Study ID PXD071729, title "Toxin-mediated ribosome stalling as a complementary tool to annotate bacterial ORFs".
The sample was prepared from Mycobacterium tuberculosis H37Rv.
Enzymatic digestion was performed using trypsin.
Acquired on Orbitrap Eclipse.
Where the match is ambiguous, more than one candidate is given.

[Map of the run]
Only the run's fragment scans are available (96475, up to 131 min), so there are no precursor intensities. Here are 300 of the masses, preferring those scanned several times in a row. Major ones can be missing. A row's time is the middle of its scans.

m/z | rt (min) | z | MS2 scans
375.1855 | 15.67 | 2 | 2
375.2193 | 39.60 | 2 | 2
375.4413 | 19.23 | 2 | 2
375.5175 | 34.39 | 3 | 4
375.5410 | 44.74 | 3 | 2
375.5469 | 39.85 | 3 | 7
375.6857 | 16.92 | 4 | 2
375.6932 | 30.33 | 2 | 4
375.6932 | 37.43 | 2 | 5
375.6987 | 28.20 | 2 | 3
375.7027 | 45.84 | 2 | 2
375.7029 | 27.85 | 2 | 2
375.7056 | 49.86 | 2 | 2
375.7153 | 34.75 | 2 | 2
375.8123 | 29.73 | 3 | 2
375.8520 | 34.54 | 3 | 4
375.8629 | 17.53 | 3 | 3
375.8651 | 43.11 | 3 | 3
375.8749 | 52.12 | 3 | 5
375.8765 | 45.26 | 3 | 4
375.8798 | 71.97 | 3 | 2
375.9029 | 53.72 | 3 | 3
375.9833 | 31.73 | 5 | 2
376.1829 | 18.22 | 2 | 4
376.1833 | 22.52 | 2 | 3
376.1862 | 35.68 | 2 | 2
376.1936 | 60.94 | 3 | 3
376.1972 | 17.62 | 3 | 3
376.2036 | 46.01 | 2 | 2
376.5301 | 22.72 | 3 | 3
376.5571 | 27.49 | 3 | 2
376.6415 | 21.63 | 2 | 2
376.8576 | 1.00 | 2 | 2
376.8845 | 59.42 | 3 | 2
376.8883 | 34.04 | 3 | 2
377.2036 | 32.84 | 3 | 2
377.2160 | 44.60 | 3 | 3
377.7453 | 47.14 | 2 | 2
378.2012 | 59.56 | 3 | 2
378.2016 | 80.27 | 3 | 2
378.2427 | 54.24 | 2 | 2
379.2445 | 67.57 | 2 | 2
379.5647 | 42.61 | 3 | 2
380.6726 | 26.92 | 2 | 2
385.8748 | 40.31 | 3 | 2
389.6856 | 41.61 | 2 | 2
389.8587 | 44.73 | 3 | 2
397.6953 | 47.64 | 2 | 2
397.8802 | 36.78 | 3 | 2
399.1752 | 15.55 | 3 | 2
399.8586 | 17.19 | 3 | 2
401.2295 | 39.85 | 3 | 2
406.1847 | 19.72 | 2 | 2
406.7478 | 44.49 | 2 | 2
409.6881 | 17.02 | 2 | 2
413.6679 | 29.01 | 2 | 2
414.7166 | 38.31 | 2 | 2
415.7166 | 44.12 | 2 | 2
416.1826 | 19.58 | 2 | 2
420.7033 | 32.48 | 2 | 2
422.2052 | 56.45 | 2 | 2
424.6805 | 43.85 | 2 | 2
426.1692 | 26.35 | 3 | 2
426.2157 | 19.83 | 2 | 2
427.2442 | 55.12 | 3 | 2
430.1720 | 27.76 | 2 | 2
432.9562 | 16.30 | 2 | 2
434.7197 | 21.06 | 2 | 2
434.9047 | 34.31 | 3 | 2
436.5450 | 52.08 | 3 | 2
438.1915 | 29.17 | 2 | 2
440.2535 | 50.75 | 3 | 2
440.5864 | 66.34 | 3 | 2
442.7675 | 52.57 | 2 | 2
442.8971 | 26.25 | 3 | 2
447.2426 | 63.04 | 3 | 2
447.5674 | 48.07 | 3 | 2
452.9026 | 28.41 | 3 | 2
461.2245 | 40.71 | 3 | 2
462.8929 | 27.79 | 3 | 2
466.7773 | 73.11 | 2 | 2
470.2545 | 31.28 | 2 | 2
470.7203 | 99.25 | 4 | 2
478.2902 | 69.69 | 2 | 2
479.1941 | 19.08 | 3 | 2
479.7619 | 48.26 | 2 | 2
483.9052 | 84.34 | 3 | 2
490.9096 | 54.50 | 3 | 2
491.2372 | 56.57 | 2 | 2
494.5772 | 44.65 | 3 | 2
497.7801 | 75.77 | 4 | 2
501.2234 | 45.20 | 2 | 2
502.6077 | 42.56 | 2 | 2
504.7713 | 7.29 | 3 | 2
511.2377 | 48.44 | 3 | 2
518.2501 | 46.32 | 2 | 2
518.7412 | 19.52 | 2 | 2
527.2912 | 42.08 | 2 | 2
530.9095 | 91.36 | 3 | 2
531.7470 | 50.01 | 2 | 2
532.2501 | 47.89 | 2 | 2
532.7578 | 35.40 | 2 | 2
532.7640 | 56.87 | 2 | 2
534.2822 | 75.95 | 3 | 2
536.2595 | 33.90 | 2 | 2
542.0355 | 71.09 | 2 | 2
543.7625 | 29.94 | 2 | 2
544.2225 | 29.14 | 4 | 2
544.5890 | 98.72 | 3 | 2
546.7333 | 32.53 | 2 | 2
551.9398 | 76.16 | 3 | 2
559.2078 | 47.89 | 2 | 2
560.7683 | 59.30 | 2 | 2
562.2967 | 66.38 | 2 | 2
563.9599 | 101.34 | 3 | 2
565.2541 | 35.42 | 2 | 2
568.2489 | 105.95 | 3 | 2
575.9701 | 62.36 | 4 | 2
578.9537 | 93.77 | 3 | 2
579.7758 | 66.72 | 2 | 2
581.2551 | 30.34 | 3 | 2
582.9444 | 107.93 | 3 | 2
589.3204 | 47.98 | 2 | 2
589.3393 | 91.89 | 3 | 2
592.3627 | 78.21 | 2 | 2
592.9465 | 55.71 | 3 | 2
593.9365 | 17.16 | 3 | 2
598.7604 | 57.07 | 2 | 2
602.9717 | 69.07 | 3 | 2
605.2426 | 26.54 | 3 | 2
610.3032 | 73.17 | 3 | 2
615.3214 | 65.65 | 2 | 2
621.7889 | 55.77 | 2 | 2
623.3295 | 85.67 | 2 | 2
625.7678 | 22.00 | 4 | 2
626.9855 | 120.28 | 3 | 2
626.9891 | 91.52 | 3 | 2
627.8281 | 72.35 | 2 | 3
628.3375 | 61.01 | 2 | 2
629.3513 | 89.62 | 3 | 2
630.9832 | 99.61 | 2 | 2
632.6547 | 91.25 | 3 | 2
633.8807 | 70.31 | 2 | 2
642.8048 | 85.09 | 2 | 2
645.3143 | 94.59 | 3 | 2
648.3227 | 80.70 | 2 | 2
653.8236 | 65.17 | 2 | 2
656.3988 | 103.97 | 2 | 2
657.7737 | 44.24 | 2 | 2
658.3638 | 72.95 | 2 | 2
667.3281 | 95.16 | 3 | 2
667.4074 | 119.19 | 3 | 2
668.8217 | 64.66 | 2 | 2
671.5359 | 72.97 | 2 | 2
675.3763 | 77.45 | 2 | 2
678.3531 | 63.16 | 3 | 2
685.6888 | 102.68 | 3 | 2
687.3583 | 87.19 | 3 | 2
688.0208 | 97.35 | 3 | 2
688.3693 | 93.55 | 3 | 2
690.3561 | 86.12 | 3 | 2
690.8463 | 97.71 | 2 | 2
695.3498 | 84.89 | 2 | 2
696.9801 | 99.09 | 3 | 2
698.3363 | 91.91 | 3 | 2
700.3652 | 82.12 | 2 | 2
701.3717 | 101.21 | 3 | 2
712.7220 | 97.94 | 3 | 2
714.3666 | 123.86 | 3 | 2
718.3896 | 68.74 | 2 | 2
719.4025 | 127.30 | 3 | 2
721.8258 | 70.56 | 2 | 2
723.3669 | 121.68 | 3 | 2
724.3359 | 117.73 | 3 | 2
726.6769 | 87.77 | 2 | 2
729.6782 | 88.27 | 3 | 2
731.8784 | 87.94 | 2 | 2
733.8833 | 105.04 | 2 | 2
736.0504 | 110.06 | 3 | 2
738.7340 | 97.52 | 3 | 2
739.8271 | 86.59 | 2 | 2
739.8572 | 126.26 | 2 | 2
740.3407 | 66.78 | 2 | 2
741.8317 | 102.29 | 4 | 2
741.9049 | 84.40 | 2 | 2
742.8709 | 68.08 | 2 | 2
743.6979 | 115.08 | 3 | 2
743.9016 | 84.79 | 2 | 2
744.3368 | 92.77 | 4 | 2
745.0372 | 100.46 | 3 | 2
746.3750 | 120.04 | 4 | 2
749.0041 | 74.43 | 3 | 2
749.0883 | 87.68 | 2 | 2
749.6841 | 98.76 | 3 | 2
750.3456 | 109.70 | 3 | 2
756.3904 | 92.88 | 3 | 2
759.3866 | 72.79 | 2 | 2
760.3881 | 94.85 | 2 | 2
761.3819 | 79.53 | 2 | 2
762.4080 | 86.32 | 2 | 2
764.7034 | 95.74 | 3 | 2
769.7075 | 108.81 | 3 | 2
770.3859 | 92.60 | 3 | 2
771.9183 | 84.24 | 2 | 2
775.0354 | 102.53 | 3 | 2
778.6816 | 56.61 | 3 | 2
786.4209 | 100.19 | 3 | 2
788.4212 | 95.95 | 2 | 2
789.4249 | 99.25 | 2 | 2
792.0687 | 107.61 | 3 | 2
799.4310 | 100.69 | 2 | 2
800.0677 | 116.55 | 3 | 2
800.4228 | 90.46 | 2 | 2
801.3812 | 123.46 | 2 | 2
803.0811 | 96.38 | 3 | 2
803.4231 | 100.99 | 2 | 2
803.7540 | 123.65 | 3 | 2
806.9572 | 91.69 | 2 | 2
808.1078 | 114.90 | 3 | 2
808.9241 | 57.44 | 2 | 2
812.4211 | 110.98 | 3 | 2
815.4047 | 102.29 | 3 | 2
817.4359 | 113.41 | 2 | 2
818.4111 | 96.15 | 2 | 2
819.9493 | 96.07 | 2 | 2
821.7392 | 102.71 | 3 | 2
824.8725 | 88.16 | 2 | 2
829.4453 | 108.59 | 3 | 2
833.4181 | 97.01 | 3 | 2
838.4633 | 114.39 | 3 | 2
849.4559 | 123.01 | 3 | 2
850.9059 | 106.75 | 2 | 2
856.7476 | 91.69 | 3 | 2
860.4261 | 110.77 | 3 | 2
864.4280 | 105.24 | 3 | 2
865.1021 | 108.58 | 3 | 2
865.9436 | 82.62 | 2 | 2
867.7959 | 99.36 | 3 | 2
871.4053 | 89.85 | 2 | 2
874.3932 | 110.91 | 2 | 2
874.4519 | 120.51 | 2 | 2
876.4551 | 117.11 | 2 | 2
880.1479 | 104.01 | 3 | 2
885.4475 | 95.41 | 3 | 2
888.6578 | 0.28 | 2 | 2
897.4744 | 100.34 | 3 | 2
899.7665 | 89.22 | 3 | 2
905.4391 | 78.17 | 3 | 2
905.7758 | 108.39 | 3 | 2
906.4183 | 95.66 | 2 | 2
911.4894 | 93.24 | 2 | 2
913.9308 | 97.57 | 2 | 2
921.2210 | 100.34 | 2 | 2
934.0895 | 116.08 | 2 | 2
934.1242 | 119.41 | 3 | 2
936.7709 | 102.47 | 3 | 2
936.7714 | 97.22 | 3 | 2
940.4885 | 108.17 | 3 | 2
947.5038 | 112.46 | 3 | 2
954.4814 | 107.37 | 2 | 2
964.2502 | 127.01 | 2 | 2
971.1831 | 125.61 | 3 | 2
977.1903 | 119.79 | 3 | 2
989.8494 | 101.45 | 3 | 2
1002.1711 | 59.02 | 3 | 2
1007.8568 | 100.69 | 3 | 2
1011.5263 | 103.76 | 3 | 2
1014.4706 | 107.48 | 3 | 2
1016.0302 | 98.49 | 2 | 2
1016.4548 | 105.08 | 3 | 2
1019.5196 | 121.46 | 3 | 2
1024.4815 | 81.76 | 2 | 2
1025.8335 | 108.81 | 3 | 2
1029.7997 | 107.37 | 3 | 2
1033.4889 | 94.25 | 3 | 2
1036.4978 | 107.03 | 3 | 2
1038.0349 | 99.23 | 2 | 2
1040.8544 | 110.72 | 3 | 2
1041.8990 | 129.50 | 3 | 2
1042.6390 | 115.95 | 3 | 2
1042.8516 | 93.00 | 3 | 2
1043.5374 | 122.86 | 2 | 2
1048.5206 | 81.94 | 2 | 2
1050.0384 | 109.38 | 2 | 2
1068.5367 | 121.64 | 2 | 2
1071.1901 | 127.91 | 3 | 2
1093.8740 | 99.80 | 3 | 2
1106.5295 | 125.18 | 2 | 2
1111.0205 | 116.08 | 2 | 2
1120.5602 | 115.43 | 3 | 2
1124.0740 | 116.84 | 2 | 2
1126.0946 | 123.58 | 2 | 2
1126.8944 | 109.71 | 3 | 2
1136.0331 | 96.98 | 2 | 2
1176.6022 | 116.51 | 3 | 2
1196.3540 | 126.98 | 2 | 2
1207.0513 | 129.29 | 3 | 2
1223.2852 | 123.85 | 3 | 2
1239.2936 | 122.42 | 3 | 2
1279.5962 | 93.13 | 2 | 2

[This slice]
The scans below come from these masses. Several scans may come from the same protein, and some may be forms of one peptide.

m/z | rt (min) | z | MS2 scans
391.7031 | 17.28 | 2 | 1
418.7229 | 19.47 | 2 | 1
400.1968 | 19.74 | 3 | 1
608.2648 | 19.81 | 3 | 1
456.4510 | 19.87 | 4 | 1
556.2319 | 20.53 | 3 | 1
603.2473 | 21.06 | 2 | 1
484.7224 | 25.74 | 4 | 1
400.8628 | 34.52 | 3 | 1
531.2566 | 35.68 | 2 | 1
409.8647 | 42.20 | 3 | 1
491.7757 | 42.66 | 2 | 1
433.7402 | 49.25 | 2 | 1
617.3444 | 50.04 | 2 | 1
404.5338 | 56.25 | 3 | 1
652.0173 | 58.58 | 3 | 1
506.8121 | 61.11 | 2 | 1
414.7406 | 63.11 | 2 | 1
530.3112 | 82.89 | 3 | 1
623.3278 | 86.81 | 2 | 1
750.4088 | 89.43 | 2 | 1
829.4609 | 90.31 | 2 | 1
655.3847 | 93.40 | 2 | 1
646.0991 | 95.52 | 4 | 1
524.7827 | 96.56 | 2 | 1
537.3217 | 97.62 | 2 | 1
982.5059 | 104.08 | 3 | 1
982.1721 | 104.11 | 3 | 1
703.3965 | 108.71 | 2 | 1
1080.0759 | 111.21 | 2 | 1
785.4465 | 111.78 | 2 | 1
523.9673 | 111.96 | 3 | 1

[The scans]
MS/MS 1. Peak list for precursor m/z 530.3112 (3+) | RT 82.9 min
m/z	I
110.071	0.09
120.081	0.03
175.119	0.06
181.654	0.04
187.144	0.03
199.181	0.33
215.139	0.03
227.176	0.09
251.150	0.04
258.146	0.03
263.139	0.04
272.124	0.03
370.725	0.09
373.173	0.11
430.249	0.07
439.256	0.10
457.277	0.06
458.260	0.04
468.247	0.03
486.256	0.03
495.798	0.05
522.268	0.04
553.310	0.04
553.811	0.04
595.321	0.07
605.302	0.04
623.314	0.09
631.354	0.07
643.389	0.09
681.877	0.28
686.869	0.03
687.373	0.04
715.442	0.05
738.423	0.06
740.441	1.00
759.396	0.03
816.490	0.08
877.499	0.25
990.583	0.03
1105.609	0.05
Call: ILTGVDIHPGAVIGAR (prob. 0.99)
From: Serine acetyltransferase (cysE, P95231)
Fragment assignments: {"110.071": "immonium H", "175.119": "y(1)", "187.144": "int. LT-CO", "199.181": "a(2)", "215.139": "int. LT", "227.176": "b(2)", "251.150": "int. IH", "258.146": "int. TGV", "272.124": "int. GVD", "370.725": "y(8)(2+)", "373.173": "int. TGVD", "439.256": "y(9)(2+)", "495.798": "y(10)(2+)", "553.310": "y(11)(2+)", "553.811": "y(11)(2+) isotope", "631.354": "y(13)(2+)", "643.389": "y(7)", "681.877": "y(14)(2+)", "738.423": "y(15)(2+)", "740.441": "y(8)", "877.499": "y(9)", "990.583": "y(10)", "1105.609": "y(11)"}

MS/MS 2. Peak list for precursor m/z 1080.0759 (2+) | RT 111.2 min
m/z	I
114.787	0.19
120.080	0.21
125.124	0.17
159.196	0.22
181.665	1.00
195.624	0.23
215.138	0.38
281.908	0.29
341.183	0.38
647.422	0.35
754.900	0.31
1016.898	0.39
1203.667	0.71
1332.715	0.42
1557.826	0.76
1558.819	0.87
Call: LESGLTPQEAQIEDLVFLR with an M+1 precursor (prob. 0.60); something unlisted (prob. 0.40)
From: Exopolysaccharide phosphotransferase CpsY (cpsY, P9WGD1), if the peptide is right
Fragment assignments: {"120.080": "immonium F", "215.138": "a(2)", "647.422": "y(5)", "1203.667": "y(10)", "1332.715": "y(11)", "1557.826": "y(13)", "1558.819": "y(13) isotope"}

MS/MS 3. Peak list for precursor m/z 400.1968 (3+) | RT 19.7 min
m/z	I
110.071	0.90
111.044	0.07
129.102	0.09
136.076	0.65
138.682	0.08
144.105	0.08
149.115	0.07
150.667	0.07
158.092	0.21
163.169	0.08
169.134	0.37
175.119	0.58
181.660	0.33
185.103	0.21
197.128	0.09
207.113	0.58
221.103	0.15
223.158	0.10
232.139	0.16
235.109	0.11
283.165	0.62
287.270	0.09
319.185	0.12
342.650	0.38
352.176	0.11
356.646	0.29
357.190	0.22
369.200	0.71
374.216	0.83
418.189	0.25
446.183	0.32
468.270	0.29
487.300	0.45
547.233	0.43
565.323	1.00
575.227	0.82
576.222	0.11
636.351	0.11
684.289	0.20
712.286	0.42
Call: RC[Carbamidomethyl]EEHLAGAR (prob. 0.99)
From: Exodeoxyribonuclease 7 small subunit (xseB, P9WF29)
Fragment assignments: {"110.071": "immonium H", "158.092": "y(1)-NH3", "175.119": "y(1)", "356.646": "b(5)(2+)", "357.190": "y(4)-NH3", "374.216": "y(4)", "418.189": "a(3)", "446.183": "b(3)", "487.300": "y(5)", "547.233": "a(4)", "575.227": "b(4)", "684.289": "a(5)", "712.286": "b(5)"}

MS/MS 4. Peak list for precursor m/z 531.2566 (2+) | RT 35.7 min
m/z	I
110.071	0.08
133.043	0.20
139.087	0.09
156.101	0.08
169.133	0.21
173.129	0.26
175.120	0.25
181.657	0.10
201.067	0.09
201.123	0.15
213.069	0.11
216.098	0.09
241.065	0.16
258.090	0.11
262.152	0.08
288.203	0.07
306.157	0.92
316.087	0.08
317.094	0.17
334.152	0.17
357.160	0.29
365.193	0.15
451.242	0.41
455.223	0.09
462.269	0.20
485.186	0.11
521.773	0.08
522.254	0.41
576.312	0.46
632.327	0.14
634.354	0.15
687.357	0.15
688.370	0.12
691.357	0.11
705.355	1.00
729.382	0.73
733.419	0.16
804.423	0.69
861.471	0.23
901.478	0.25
Call: C[Carbamidomethyl]PVENSLSR (prob. 0.99)
From: Exopolysaccharide phosphotransferase CpsY (cpsY, P9WGD1)
Fragment assignments: {"133.043": "a(1)", "173.129": "int. SL-CO", "175.120": "y(1)", "201.123": "int. SL", "258.090": "b(2)", "262.152": "y(2)", "357.160": "b(3)", "451.242": "y(8)(2+)", "462.269": "y(4)", "522.254": "p-H2O(2+)", "576.312": "y(5)", "705.355": "y(6)", "804.423": "y(7)", "901.478": "y(8)"}

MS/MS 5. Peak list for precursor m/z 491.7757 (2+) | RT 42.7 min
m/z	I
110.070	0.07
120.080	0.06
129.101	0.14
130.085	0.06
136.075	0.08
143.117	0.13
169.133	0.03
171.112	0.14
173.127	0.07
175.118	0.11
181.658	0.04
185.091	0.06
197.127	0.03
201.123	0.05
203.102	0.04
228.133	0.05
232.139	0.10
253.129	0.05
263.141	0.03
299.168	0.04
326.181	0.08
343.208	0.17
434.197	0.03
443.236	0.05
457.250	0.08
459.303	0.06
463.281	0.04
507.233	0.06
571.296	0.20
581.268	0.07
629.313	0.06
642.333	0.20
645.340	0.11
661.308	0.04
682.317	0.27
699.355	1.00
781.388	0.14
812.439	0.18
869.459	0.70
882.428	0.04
Call: IGLGANNPAR (prob. 0.99)
From: Exopolysaccharide phosphotransferase CpsY (cpsY, P9WGD1)
Fragment assignments: {"143.117": "a(2)", "171.112": "b(2)", "175.118": "y(1)", "228.133": "int. GLG", "326.181": "y(3)-NH3", "343.208": "y(3)", "457.250": "y(4)", "571.296": "y(5)", "642.333": "y(6)", "699.355": "y(7)", "812.439": "y(8)", "869.459": "y(9)"}

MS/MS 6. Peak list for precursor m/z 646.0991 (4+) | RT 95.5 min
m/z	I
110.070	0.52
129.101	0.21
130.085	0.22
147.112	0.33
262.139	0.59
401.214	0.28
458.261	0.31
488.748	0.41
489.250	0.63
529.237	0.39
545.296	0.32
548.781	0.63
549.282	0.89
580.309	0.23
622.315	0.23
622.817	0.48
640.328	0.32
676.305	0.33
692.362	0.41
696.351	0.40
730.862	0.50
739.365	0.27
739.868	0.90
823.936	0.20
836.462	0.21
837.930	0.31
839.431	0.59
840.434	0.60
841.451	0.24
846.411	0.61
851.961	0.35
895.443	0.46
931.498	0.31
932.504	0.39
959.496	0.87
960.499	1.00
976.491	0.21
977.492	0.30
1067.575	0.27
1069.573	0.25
Call: LAPYSYALGAEIKHPELDVIPER (prob. 0.60); something unlisted (prob. 0.40)
From: DUF3000 domain-containing protein (DKC2_2820, A0AAQ2U510), if the peptide is right
Fragment assignments: {"110.070": "immonium H", "401.214": "y(3)", "851.961": "y(15)(2+)", "976.491": "b(18)-NH3(2+)", "1067.575": "y(9)"}
Another precursor seems to contribute: RQEDFIGIHFFSPVDK, charge 3, m/z 645.66; its peaks: y(1) 147.112, y(2) 262.139, y(4) 458.261, b(4) 529.237, y(5) 545.296, b(5) 676.305, y(6) 692.362, y(7) 839.431, b(7) 846.411, b(8) 959.496

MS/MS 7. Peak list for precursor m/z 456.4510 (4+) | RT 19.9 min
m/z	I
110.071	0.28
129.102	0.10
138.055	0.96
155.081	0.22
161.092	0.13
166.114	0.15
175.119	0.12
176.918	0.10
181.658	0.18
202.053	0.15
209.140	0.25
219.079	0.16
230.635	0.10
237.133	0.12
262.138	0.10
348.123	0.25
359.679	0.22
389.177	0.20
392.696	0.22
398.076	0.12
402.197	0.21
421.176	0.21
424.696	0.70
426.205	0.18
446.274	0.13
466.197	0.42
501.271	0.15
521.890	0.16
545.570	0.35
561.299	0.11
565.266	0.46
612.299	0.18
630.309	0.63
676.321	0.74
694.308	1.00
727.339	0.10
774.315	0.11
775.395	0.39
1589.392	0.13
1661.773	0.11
Call: TSAGDDAERSDEEERR (prob. 0.90)
From: DUF3000 domain-containing protein (DKC2_2820, A0AAQ2U510)
Fragment assignments: {"161.092": "a(2)", "166.114": "y(2)(2+)", "175.119": "y(1)", "230.635": "y(3)(2+)", "359.679": "y(5)(2+)", "426.205": "y(10)(3+)", "521.890": "y(13)(3+)", "545.570": "y(14)(3+)"}
Another precursor seems to contribute: AM[Oxidation]EVGM[Oxidation]DK, charge 2, m/z 456.69; its peaks: b(2) 219.079, y(2) 262.138, b(3) 348.123, y(4) 466.197, y(5) 565.266, y(6) 694.308

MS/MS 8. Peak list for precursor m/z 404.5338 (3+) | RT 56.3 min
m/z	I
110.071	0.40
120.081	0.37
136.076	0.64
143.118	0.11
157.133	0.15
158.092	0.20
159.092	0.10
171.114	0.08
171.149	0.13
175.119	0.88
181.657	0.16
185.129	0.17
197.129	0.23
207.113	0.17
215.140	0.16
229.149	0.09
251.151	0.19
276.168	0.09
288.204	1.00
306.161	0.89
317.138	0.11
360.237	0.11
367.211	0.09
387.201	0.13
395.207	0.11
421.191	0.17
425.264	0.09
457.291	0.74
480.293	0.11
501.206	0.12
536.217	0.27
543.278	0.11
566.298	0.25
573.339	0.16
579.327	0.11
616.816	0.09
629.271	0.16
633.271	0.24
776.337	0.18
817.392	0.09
Call: GSLHLAPDDMR (prob. 0.99)
From: NAD kinase (ppnK, P9WHV7)
Fragment assignments: {"110.071": "immonium H", "158.092": "y(1)-NH3", "175.119": "y(1)", "306.161": "y(2)", "317.138": "y(5)(2+)", "367.211": "a(4)", "387.201": "b(8)-H2O(2+)", "395.207": "b(4)", "421.191": "y(3)", "536.217": "y(4)", "579.327": "b(6)", "633.271": "y(5)", "817.392": "y(7)"}

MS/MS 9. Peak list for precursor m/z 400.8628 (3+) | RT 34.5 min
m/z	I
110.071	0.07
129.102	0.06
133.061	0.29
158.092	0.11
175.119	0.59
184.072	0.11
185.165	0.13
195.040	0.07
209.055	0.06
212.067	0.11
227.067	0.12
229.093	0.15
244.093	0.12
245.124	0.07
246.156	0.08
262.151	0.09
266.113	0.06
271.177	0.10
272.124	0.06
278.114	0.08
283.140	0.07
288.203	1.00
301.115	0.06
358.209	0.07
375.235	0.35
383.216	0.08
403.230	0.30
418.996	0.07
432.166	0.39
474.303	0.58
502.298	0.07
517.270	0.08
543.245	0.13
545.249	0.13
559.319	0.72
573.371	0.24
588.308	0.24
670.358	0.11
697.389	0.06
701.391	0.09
Call: RC[Carbamidomethyl]DLLC[Carbamidomethyl]HAR (prob. 0.99)
From: Thioesterase domain-containing protein (Rv1532c, O06178)
Fragment assignments: {"110.071": "immonium H", "158.092": "y(1)-NH3", "175.119": "y(1)", "246.156": "y(2)", "272.124": "y(4)(2+)", "383.216": "y(3)", "432.166": "b(3)", "543.245": "y(4)", "545.249": "b(4)"}

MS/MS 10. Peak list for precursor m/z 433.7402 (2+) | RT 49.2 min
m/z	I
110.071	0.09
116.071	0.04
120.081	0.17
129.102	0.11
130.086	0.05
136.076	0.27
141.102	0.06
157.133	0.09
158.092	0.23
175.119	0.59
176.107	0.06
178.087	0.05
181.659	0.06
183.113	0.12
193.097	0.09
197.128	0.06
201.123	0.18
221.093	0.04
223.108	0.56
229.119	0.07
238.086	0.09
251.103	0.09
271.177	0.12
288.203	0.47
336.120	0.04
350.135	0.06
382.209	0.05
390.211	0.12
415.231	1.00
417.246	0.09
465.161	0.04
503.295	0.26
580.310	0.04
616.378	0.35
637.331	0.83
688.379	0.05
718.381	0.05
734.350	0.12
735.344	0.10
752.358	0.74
Call: SYLLSQR (prob. 0.70); something unlisted (prob. 0.30)
From: ESX-2 secretion-associated protein EspG2 (espG2, P9WJC9), if the peptide is right
Fragment assignments: {"136.076": "immonium Y", "158.092": "y(1)-NH3", "175.119": "y(1)", "223.108": "a(2)", "251.103": "b(2)", "390.211": "y(3)", "503.295": "y(4)", "616.378": "y(5)"}
Another precursor seems to contribute: IDGYEIR, charge 2, m/z 433.22; its peaks: b(2) 229.119, y(2) 288.203, y(3) 417.246, y(4) 580.310, y(5) 637.331, y(6) 752.358

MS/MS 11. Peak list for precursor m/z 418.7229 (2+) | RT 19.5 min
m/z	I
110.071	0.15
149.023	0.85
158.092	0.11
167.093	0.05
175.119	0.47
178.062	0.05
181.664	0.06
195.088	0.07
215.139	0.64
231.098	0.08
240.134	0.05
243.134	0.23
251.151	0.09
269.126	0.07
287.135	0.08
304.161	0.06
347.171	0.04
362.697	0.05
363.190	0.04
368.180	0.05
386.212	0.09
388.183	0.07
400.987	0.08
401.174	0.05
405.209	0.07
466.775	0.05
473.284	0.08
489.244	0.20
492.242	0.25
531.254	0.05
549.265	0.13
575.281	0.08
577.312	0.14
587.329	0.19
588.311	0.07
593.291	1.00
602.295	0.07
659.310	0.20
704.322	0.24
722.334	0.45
Call: HIPGQER (prob. 0.60); something unlisted (prob. 0.40)
From: Uncharacterized protein (CAB90_01585, A0A2I7W6G6), if the peptide is right
Fragment assignments: {"110.071": "immonium H", "158.092": "y(1)-NH3", "175.119": "y(1)", "251.151": "b(2)", "287.135": "y(2)-NH3", "304.161": "y(2)", "489.244": "y(4)"}

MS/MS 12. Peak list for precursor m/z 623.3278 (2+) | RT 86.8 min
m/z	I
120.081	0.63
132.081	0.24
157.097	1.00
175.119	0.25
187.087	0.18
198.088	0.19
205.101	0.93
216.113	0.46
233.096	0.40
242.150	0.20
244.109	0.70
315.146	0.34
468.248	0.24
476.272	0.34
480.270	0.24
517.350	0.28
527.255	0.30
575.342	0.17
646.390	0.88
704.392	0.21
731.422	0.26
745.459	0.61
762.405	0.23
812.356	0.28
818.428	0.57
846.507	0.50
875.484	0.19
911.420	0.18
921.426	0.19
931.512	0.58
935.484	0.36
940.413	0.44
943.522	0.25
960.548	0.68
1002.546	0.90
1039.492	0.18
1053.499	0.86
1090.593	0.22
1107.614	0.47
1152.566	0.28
Call: GWALNEVSLEK (prob. 0.99)
From: NAD kinase (ppnK, P9WHV7)
Fragment assignments: {"216.113": "a(2)", "244.109": "b(2)", "315.146": "b(3)", "476.272": "y(4)", "575.342": "y(5)", "704.392": "y(6)", "818.428": "y(7)", "931.512": "y(8)", "1002.546": "y(9)"}
Another precursor seems to contribute: TMIQARPEDAGDVFNTVETIKR, charge 4, m/z 623.57; its peaks: y(1) 175.119, b(2) 233.096, y(4) 517.350, y(5) 646.390, y(6) 745.459, y(7) 846.507, y(8) 960.548, y(9) 1107.614

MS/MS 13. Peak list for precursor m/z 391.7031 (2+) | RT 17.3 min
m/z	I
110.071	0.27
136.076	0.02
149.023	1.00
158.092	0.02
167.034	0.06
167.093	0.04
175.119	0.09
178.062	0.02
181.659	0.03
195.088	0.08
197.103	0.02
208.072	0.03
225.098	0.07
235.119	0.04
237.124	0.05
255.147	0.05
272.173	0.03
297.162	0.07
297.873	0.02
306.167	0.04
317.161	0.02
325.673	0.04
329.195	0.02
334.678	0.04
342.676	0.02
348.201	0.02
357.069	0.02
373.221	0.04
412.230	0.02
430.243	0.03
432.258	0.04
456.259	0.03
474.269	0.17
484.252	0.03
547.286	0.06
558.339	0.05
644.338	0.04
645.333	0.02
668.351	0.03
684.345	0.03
Call: HPTVGDR with an M+1 precursor (prob. 0.30); something unlisted (prob. 0.70)
From: Serine acetyltransferase (cysE, P95231), if the peptide is right
Fragment assignments: {"110.071": "immonium H", "158.092": "y(1)-NH3", "175.119": "y(1)", "235.119": "b(2)", "547.286": "y(5)", "644.338": "y(6)"}

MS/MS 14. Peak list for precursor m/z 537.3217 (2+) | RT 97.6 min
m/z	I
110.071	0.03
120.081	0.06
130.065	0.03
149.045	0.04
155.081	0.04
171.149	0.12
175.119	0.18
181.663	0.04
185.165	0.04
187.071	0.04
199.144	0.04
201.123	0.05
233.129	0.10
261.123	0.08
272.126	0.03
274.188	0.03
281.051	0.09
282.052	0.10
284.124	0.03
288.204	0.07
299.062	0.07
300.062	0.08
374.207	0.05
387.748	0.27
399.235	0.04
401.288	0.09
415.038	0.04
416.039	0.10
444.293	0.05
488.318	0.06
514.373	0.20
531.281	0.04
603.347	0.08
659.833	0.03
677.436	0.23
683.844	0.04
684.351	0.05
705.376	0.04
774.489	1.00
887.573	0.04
Call: ADIPYLLIR (prob. 0.99)
From: Exopolysaccharide phosphotransferase CpsY (cpsY, P9WGD1)
Fragment assignments: {"175.119": "y(1)", "187.071": "b(2)", "233.129": "int. PY-CO", "261.123": "int. PY", "288.204": "y(2)", "374.207": "int. IPY", "387.748": "y(6)(2+)", "401.288": "y(3)", "444.293": "y(7)(2+)", "514.373": "y(4)", "677.436": "y(5)", "774.489": "y(6)", "887.573": "y(7)"}

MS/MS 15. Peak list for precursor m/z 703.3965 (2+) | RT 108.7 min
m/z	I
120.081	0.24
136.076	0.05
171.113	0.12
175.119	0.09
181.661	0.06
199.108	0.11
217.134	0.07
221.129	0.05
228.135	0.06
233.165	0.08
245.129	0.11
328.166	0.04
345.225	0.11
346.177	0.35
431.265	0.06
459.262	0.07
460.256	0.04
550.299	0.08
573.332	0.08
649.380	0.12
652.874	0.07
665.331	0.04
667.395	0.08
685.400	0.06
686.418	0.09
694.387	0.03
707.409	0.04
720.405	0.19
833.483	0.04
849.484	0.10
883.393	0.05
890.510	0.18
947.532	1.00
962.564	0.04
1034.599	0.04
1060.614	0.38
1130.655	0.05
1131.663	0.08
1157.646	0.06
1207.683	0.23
Call: TPFIGGLGIVFER (prob. 0.99)
From: Thioesterase domain-containing protein (Rv1532c, O06178)
Fragment assignments: {"120.081": "immonium F", "171.113": "a(2)", "175.119": "y(1)", "199.108": "b(2)", "217.134": "int. PF-CO", "245.129": "int. PF", "328.166": "b(3)-H2O", "346.177": "b(3)", "431.265": "a(4)", "459.262": "b(4)", "550.299": "y(4)", "652.874": "y(12)(2+)", "694.387": "p-H2O(2+)", "720.405": "y(6)", "833.483": "y(7)", "890.510": "y(8)", "947.532": "y(9)", "1060.614": "y(10)", "1207.683": "y(11)"}
Another precursor seems to contribute: VQFQSGGANSPALYLLDGLR, charge 3, m/z 702.70; its peaks: b(2) 228.135, y(3) 345.225, y(5) 573.332, y(6) 686.418, y(7) 849.484, y(8) 962.564, y(10) 1130.655

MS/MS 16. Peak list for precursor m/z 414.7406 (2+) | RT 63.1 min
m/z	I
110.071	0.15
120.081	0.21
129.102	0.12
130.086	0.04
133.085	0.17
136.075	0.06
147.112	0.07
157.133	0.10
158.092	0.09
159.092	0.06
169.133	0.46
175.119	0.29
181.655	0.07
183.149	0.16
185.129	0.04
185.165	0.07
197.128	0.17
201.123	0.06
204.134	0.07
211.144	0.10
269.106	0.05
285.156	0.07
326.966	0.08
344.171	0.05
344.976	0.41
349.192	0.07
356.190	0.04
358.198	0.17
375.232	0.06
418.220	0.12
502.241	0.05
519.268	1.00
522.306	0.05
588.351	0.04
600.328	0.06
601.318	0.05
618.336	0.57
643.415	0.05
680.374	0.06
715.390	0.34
Call: LPVTGWR (prob. 0.99)
From: NAD kinase (ppnK, P9WHV7)
Fragment assignments: {"158.092": "y(1)-NH3", "159.092": "immonium W", "169.133": "int. PV-CO", "175.119": "y(1)", "183.149": "a(2)", "197.128": "int. PV", "201.123": "int. VT", "211.144": "b(2)", "344.171": "y(2)-NH3", "349.192": "y(6)-H2O(2+)", "358.198": "y(6)(2+)", "418.220": "y(3)", "502.241": "y(4)-NH3", "519.268": "y(4)", "600.328": "y(5)-H2O", "618.336": "y(5)", "715.390": "y(6)"}

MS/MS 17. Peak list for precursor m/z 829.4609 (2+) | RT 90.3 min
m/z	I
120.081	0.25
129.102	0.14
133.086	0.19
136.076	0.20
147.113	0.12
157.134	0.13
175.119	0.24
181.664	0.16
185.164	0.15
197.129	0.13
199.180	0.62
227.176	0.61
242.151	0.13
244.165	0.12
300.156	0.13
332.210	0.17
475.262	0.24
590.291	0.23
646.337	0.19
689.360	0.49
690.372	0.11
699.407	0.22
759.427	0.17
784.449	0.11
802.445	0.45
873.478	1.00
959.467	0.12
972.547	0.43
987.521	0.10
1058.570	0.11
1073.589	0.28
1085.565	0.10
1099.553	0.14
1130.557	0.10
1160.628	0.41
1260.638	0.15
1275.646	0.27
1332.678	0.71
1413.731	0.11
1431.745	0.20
Call: ILVGDSTVAIVDTAAGR (prob. 0.99)
From: ESX-2 secretion-associated protein EspG2 (espG2, P9WJC9)
Fragment assignments: {"175.119": "y(1)", "199.180": "a(2)", "227.176": "b(2)", "475.262": "y(5)", "590.291": "y(6)", "689.360": "y(7)", "802.445": "y(8)", "873.478": "y(9)", "972.547": "y(10)", "1073.589": "y(11)", "1160.628": "y(12)", "1275.646": "y(13)", "1332.678": "y(14)", "1413.731": "y(15)-H2O", "1431.745": "y(15)"}

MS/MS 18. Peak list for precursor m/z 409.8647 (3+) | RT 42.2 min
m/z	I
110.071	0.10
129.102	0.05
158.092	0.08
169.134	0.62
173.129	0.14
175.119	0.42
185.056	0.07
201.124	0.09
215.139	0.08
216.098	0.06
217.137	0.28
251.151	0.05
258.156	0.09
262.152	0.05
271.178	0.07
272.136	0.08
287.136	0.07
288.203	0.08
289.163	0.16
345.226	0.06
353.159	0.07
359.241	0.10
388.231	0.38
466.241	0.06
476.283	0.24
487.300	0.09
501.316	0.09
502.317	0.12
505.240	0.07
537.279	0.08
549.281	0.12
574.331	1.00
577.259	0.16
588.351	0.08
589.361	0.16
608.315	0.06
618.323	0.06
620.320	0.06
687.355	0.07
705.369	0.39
Call: GSLHLAPDDM[Oxidation]R (prob. 0.55); M[Oxidation]SC[Carbamidomethyl]GRYPALR with an M+1 precursor (prob. 0.05); something unlisted (prob. 0.40)
From: NAD kinase (ppnK, P9WHV7), if the peptide is right
Fragment assignments for the leading candidate: {"110.071": "immonium H", "158.092": "y(1)-NH3", "175.119": "y(1)", "258.156": "y(2)-CH4SO", "577.259": "y(10)-NH3(2+)"}
Another precursor seems to contribute: SAHGIAAAC[Carbamidomethyl]TLR, charge 3, m/z 409.88; its peaks: y(2) 288.203, b(4) 353.159, b(5) 466.241, b(6) 537.279, y(4) 549.281, b(7) 608.315, y(5) 620.320

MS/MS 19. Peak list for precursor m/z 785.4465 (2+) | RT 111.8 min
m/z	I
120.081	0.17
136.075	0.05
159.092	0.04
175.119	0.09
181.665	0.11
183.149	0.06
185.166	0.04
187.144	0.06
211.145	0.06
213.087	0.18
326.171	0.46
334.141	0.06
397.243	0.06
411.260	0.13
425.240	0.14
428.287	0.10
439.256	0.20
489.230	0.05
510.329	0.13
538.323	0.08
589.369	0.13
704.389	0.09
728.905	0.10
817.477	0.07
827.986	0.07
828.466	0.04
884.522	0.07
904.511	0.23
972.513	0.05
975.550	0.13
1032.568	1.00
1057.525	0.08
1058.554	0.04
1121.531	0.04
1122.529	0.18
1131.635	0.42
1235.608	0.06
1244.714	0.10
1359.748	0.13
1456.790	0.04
Call: LPDLVGASLDSLLTR (prob. 0.99)
From: Serine acetyltransferase (cysE, P95231)
Fragment assignments: {"175.119": "y(1)", "183.149": "a(2)", "211.145": "b(2)", "213.087": "int. PD", "326.171": "b(3)", "411.260": "a(4)", "425.240": "int. PDLV", "439.256": "b(4)", "510.329": "a(5)", "538.323": "b(5)", "589.369": "y(5)", "704.389": "y(6)", "728.905": "y(14)(2+)", "817.477": "y(7)", "904.511": "y(8)", "975.550": "y(9)", "1032.568": "y(10)", "1131.635": "y(11)", "1244.714": "y(12)", "1359.748": "y(13)", "1456.790": "y(14)"}

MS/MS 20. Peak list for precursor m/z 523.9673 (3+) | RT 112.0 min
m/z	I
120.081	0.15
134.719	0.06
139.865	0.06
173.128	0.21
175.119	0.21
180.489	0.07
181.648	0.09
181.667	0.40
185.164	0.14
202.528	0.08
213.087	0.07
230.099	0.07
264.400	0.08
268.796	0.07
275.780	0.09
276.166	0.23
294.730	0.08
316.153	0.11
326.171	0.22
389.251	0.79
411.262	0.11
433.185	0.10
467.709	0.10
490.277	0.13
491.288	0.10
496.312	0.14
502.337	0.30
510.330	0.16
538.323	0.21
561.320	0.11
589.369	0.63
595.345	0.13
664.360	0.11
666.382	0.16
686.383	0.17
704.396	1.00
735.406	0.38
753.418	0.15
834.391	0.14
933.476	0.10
The same neutral mass as scan 19, at another charge and at about the same time. The peaks in common include that scan's b(3), b(5), y(1), y(5) and y(6).
Call: LPDLVGASLDSLLTR (prob. 0.99)
From: Serine acetyltransferase (cysE, P95231)
Fragment assignments: {"175.119": "y(1)", "213.087": "int. PD", "276.166": "y(2)", "316.153": "int. SLD", "326.171": "b(3)", "389.251": "y(3)", "502.337": "y(4)", "510.330": "a(5)", "538.323": "b(5)", "589.369": "y(5)", "595.345": "b(6)", "666.382": "b(7)", "686.383": "y(6)-H2O", "704.396": "y(6)", "735.406": "b(8)-H2O", "753.418": "b(8)"}

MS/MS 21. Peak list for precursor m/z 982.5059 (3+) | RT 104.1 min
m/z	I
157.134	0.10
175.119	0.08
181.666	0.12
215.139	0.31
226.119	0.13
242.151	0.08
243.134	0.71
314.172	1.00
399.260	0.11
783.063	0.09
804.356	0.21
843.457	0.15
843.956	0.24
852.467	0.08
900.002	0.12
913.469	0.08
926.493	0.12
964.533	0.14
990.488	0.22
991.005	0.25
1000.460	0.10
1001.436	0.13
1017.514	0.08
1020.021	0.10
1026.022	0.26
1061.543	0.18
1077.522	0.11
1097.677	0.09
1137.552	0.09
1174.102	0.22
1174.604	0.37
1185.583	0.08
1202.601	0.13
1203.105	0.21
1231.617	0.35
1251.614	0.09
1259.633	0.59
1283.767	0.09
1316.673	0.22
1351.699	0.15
Call: LEALGGGPQAAGVIRPPEAGIWHGEDFSI with an M+1 precursor (prob. 0.90)
From: Serine acetyltransferase (cysE, P95231)
Fragment assignments: {"215.139": "a(2)", "226.119": "int. PQ", "242.151": "int. ALG", "243.134": "b(2)", "314.172": "b(3)", "804.356": "y(7)", "1017.514": "y(19)-NH3(2+)", "1026.022": "y(19)(2+)", "1061.543": "y(20)(2+)", "1174.102": "y(22)(2+)", "1174.604": "y(22)(2+) isotope", "1202.601": "y(23)(2+)", "1203.105": "y(23)(2+) isotope", "1259.633": "y(25)(2+)", "1351.699": "y(27)(2+)"}

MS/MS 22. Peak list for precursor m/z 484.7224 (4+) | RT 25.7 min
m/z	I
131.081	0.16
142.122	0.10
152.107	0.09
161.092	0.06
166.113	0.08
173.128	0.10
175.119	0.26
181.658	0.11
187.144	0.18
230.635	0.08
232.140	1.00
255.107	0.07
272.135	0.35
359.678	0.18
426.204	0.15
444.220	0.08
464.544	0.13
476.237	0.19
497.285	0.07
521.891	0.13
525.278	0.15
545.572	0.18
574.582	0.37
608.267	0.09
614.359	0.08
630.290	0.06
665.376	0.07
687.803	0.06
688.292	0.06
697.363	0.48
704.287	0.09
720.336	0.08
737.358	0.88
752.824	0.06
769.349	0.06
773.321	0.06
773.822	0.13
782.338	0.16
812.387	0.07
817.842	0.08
Compared with scan 7, this peptide measures about 113.09 Da heavier. Recurring here: scan 7's y(1), y(2)(2+), y(3)(2+), y(5)(2+), y(10)(3+), y(13)(3+) and y(14)(3+).
Call: LTSAGDDAERSDEEERR (prob. 0.99)
From: DUF3000 domain-containing protein (DKC2_2820, A0AAQ2U510)
Fragment assignments: {"166.113": "y(2)(2+)", "175.119": "y(1)", "187.144": "a(2)", "230.635": "y(3)(2+)", "359.678": "y(5)(2+)", "426.204": "y(10)(3+)", "464.544": "y(11)(3+)", "521.891": "y(13)(3+)", "545.572": "y(14)(3+)", "574.582": "y(15)(3+)", "608.267": "y(16)(3+)", "630.290": "y(10)-NH3(2+)", "687.803": "y(11)-NH3(2+)", "773.321": "y(13)-H2O(2+)", "773.822": "y(13)-NH3(2+)", "782.338": "y(13)(2+)", "817.842": "y(14)(2+)"}
Another precursor seems to contribute: RDPGVPDGR, charge 2, m/z 484.75; its peaks: y(2) 232.140, b(2) 272.135, y(4) 444.220, b(5) 525.278, y(7) 697.363, b(7) 737.358, y(8) 812.387

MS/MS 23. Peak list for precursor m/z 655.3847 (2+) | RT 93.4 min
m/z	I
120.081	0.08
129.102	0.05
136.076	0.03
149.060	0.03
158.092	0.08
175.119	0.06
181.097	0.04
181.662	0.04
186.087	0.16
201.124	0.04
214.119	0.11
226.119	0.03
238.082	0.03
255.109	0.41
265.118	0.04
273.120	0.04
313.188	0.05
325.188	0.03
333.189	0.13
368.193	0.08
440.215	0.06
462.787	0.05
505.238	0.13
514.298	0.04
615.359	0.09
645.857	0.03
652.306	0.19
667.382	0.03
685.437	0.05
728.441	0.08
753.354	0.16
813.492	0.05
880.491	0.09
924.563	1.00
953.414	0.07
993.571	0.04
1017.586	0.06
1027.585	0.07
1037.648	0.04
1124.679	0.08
Call: NASIPVLGVNLGR (prob. 0.99)
From: NAD kinase (ppnK, P9WHV7)
Fragment assignments: {"158.092": "a(2)", "175.119": "y(1)", "186.087": "b(2)", "201.124": "int. SI", "214.119": "int. VN", "255.109": "b(3)-H2O", "273.120": "b(3)", "368.193": "b(4)-H2O", "462.787": "y(9)(2+)", "615.359": "y(6)", "728.441": "y(7)", "924.563": "y(9)", "1037.648": "y(10)", "1124.679": "y(11)"}

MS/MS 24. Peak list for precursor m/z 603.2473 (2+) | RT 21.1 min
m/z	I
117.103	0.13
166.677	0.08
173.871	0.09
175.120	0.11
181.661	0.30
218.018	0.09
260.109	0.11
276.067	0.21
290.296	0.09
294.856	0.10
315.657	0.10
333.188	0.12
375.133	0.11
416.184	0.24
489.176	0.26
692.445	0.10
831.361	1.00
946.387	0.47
Call: VC[Carbamidomethyl]DPNGDDTGR (prob. 0.90)
From: Exodeoxyribonuclease 7 small subunit (xseB, P9WF29)
Fragment assignments: {"175.120": "y(1)", "260.109": "b(2)", "276.067": "int. C[Carbamidomethyl]D", "333.188": "y(3)", "375.133": "b(3)", "416.184": "y(8)(2+)", "831.361": "y(8)", "946.387": "y(9)"}

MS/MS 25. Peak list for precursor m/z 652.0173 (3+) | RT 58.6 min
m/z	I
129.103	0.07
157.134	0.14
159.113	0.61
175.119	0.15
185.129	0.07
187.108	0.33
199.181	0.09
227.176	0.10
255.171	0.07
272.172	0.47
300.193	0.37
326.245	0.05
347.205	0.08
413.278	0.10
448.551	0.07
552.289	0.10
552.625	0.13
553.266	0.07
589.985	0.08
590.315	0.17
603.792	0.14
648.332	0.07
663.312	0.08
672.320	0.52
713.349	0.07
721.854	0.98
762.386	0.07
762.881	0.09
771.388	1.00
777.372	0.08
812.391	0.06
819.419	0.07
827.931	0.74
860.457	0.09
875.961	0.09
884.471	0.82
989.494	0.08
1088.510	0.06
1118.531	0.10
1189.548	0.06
Call: SVLLVVHTGRDEATETAR (prob. 0.99)
From: NAD kinase (ppnK, P9WHV7)
Fragment assignments: {"159.113": "a(2)", "175.119": "y(1)", "187.108": "b(2)", "199.181": "int. LL-CO", "227.176": "int. LL", "300.193": "b(3)", "326.245": "int. VLL", "347.205": "y(3)", "413.278": "b(4)", "552.289": "y(15)(3+)", "552.625": "y(15)(3+) isotope", "553.266": "y(10)(2+)", "589.985": "y(16)(3+)", "590.315": "y(16)(3+) isotope", "603.792": "y(11)(2+)", "648.332": "y(6)", "663.312": "y(12)-H2O(2+)", "672.320": "y(12)(2+)", "721.854": "y(13)(2+)", "762.386": "y(14)-H2O(2+)", "762.881": "y(14)-NH3(2+)", "771.388": "y(14)(2+)", "777.372": "y(7)", "819.419": "y(15)-NH3(2+)", "827.931": "y(15)(2+)", "875.961": "y(16)-NH3(2+)", "884.471": "y(16)(2+)", "1189.548": "y(11)-NH3"}

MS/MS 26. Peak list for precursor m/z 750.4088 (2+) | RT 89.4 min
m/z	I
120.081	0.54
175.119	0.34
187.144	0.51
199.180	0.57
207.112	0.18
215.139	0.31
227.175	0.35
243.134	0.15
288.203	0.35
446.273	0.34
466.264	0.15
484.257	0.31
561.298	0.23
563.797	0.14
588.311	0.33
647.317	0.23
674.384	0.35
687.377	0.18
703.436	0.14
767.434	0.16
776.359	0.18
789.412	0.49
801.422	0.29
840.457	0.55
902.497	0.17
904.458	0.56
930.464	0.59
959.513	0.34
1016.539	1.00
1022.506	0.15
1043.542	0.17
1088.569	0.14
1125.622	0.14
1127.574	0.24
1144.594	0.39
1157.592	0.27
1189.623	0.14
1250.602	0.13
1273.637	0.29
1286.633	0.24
Call: LLEQGGLDLDASLR (prob. 0.99)
From: Exodeoxyribonuclease 7 small subunit (xseB, P9WF29)
Fragment assignments: {"175.119": "y(1)", "199.180": "a(2)", "227.175": "b(2)", "243.134": "int. LE", "288.203": "y(2)", "446.273": "y(4)", "466.264": "b(4)-H2O", "561.298": "y(5)", "563.797": "y(11)-H2O(2+)", "674.384": "y(6)", "789.412": "y(7)", "902.497": "y(8)", "959.513": "y(9)", "1016.539": "y(10)", "1127.574": "y(11)-NH3", "1144.594": "y(11)", "1273.637": "y(12)"}
Another precursor seems to contribute: TLENLENVANDIR, charge 2, m/z 750.89; its peaks: b(2) 215.139, y(5) 588.311, y(6) 687.377, y(7) 801.422, y(8) 930.464, y(9) 1043.542, y(10) 1157.592, y(11) 1286.633

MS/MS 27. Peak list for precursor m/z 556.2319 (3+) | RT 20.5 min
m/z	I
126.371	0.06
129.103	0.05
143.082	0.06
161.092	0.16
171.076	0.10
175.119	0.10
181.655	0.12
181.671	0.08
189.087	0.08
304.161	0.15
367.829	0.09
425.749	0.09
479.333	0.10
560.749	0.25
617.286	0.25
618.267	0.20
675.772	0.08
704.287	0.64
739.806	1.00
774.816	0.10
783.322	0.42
Call: TSAGDDAERSDEEER (prob. 0.99)
From: DUF3000 domain-containing protein (DKC2_2820, A0AAQ2U510)
Fragment assignments: {"161.092": "a(2)", "171.076": "b(2)-H2O", "175.119": "y(1)", "189.087": "b(2)", "304.161": "y(2)", "560.749": "y(9)(2+)", "618.267": "y(10)(2+)", "675.772": "y(11)(2+)", "704.287": "y(12)(2+)", "739.806": "y(13)(2+)", "783.322": "y(14)(2+)"}

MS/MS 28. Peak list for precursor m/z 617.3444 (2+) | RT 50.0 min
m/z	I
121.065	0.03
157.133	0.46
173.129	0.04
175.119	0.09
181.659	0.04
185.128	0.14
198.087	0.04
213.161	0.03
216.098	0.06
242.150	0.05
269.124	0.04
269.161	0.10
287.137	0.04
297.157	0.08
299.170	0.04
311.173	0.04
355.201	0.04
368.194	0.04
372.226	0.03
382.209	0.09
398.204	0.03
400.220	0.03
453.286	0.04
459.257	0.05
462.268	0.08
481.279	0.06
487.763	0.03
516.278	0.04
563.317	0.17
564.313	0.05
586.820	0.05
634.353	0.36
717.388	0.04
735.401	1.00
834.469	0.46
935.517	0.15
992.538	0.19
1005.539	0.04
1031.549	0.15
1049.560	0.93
Call: ALGGTVTATTSVR (prob. 0.99)
From: DUF3000 domain-containing protein (DKC2_2820, A0AAQ2U510)
Fragment assignments: {"157.133": "a(2)", "175.119": "y(1)", "185.128": "b(2)", "198.087": "int. GGT-H2O", "216.098": "int. GGT", "242.150": "b(3)", "299.170": "b(4)", "372.226": "a(5)", "382.209": "b(5)-H2O", "400.220": "b(5)", "459.257": "y(9)-H2O(2+)", "462.268": "y(4)", "481.279": "b(6)-H2O", "487.763": "y(10)-H2O(2+)", "516.278": "y(11)-H2O(2+)", "563.317": "y(5)", "634.353": "y(6)", "717.388": "y(7)-H2O", "735.401": "y(7)", "834.469": "y(8)", "935.517": "y(9)", "992.538": "y(10)", "1031.549": "y(11)-H2O", "1049.560": "y(11)"}

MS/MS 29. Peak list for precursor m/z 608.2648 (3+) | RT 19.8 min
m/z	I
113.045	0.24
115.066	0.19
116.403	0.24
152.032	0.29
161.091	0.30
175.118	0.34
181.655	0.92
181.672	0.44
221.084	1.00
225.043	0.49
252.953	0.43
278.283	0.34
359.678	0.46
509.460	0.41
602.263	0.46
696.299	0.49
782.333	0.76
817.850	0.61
Against scan 22, the neutral mass is about 113.09 Da lighter. Shared peaks include that scan's y(1), y(5)(2+), y(13)(2+) and y(14)(2+).
Call: TSAGDDAERSDEEERR (prob. 0.90)
From: DUF3000 domain-containing protein (DKC2_2820, A0AAQ2U510)
Fragment assignments: {"161.091": "a(2)", "175.118": "y(1)", "359.678": "y(5)(2+)", "602.263": "p-H2O(3+)", "696.299": "y(11)(2+)", "782.333": "y(13)(2+)", "817.850": "y(14)(2+)"}

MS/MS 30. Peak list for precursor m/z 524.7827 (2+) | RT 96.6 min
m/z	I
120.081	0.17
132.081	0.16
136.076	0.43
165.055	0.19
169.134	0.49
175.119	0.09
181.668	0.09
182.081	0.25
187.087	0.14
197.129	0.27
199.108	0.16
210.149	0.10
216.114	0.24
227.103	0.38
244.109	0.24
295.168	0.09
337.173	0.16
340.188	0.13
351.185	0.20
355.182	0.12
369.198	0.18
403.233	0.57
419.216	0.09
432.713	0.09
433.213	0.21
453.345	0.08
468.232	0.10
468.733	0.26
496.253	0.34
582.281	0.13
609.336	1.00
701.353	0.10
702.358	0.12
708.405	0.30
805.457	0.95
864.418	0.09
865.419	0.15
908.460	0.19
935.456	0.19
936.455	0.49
Call: GWPVLSFSR (prob. 0.90)
Fragment assignments: {"120.081": "immonium F", "169.134": "int. PV-CO", "175.119": "y(1)", "197.129": "int. PV", "216.114": "a(2)", "244.109": "b(2)", "403.233": "y(7)(2+)", "496.253": "y(4)", "609.336": "y(5)", "708.405": "y(6)", "805.457": "y(7)"}

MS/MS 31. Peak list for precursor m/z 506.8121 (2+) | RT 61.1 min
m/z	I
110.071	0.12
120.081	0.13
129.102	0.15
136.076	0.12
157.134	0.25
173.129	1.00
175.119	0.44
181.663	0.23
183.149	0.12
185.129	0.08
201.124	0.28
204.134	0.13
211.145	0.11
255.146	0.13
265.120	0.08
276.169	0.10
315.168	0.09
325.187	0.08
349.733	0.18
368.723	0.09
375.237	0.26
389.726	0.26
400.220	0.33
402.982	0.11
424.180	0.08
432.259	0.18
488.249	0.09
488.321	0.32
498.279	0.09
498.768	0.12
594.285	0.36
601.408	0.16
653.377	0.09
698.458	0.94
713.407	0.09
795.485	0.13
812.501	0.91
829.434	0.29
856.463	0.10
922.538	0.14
Call: TVNPIIVTR (prob. 0.99)
From: Exopolysaccharide phosphotransferase CpsY (cpsY, P9WGD1)
Fragment assignments: {"173.129": "a(2)", "175.119": "y(1)", "183.149": "int. PI-CO", "201.124": "b(2)", "211.145": "int. PI", "276.169": "y(2)", "315.168": "b(3)", "325.187": "int. NPI", "349.733": "y(6)(2+)", "375.237": "y(3)", "488.321": "y(4)", "601.408": "y(5)", "698.458": "y(6)", "812.501": "y(7)"}

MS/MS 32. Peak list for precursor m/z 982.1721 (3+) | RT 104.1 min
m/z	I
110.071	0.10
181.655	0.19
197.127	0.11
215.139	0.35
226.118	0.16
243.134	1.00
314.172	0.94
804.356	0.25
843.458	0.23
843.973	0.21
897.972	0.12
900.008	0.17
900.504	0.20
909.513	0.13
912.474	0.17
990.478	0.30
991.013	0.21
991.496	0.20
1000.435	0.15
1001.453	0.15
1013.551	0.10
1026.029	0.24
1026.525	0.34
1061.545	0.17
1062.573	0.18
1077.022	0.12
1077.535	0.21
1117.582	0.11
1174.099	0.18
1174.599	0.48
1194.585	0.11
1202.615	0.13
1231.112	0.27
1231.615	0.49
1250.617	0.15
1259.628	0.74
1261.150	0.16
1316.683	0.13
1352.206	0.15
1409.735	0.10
Call: LEALGGGPQAAGVIRPPEAGIWHGEDFSI (prob. 0.90)
From: Serine acetyltransferase (cysE, P95231)
Fragment assignments: {"110.071": "immonium H", "215.139": "a(2)", "226.118": "int. PQ", "243.134": "b(2)", "314.172": "b(3)", "804.356": "y(7)", "912.474": "y(16)(2+)", "1026.029": "y(19)(2+)", "1026.525": "y(19)(2+) isotope", "1061.545": "y(20)(2+)", "1062.573": "b(22)-NH3(2+)", "1174.099": "y(22)(2+)", "1174.599": "y(22)(2+) isotope", "1202.615": "y(23)(2+)", "1231.112": "y(24)(2+)", "1231.615": "y(24)(2+) isotope", "1250.617": "y(25)-H2O(2+)", "1259.628": "y(25)(2+)"}

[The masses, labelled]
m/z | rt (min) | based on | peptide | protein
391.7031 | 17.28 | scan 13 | HPTVGDR with an M+1 precursor (only a guess) | cysE, if the peptide is right
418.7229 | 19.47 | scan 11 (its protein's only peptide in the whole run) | HIPGQER (uncertain) | Uncharacterized protein (A0A2I7W6G6), if the peptide is right (rests on one peptide)
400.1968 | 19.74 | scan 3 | RC[Carbamidomethyl]EEHLAGAR | xseB
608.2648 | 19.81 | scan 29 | TSAGDDAERSDEEERR | DUF3000 domain-containing protein (A0AAQ2U510)
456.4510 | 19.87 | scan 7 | TSAGDDAERSDEEERR | DUF3000 domain-containing protein (A0AAQ2U510)
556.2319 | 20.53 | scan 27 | TSAGDDAERSDEEER | DUF3000 domain-containing protein (A0AAQ2U510)
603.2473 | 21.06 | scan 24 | VC[Carbamidomethyl]DPNGDDTGR | xseB
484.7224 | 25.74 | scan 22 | LTSAGDDAERSDEEERR | DUF3000 domain-containing protein (A0AAQ2U510)
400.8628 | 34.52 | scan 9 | RC[Carbamidomethyl]DLLC[Carbamidomethyl]HAR | Thioesterase domain-containing protein (O06178)
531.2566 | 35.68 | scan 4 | C[Carbamidomethyl]PVENSLSR | cpsY
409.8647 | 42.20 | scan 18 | GSLHLAPDDM[Oxidation]R (uncertain) | ppnK, if the peptide is right
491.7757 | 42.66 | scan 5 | IGLGANNPAR | cpsY
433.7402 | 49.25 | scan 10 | SYLLSQR (uncertain) | espG2, if the peptide is right
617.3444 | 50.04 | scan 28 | ALGGTVTATTSVR | DUF3000 domain-containing protein (A0AAQ2U510)
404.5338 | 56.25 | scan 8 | GSLHLAPDDMR | ppnK
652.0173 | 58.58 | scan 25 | SVLLVVHTGRDEATETAR | ppnK
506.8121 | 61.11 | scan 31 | TVNPIIVTR | cpsY
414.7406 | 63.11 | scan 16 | LPVTGWR | ppnK
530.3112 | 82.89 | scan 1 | ILTGVDIHPGAVIGAR | cysE
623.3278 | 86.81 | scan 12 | GWALNEVSLEK | ppnK
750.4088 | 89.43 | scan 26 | LLEQGGLDLDASLR | xseB
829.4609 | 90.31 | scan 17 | ILVGDSTVAIVDTAAGR | espG2
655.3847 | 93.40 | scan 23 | NASIPVLGVNLGR | ppnK
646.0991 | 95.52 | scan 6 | LAPYSYALGAEIKHPELDVIPER (uncertain) | DUF3000 domain-containing protein (A0AAQ2U510), if the peptide is right
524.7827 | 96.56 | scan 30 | GWPVLSFSR | -
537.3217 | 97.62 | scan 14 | ADIPYLLIR | cpsY
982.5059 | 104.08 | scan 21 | LEALGGGPQAAGVIRPPEAGIWHGEDFSI with an M+1 precursor | cysE
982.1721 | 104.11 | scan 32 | LEALGGGPQAAGVIRPPEAGIWHGEDFSI | cysE
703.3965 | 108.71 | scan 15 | TPFIGGLGIVFER | Thioesterase domain-containing protein (O06178)
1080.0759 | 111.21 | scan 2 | LESGLTPQEAQIEDLVFLR with an M+1 precursor (uncertain) | cpsY, if the peptide is right
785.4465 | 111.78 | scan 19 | LPDLVGASLDSLLTR | cysE
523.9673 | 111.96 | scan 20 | LPDLVGASLDSLLTR | cysE

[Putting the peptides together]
- Scans 1, 19, 20, 21 and 32: 3 peptides of Serine acetyltransferase (cysE, P95231). These scans cover residues 62-77, 183-197 and 201-229 of its 229 residues. Scan 13 may belong here too.
- Scans 3, 24 and 26: 3 peptides of Exodeoxyribonuclease 7 small subunit (xseB, P9WF29). These scans cover residues 2-12, 37-50 and 61-70 of its 85 residues.
- Scans 4, 5, 14 and 31: 4 peptides of Exopolysaccharide phosphotransferase CpsY (cpsY, P9WGD1). These scans cover residues 16-24, 55-63, 157-165 and 352-361 of its 532 residues. Scan 2 may belong here too.
- Scans 7, 22, 27, 28 and 29: 4 peptides of DUF3000 domain-containing protein (DKC2_2820, A0AAQ2U510). These scans cover residues 2-34 and 209-221 of its 278 residues. Scan 6 may belong here too.
- Scans 8, 12, 16, 23 and 25: 5 peptides of NAD kinase (ppnK, P9WHV7). These scans cover residues 6-23, 47-57, 97-109, 155-165 and 299-305 of its 307 residues. Scan 18 may belong here too.
- Scans 9 and 15: 2 peptides of Thioesterase domain-containing protein (Rv1532c, O06178). These scans cover residues 24-36 and 103-111 of its 144 residues.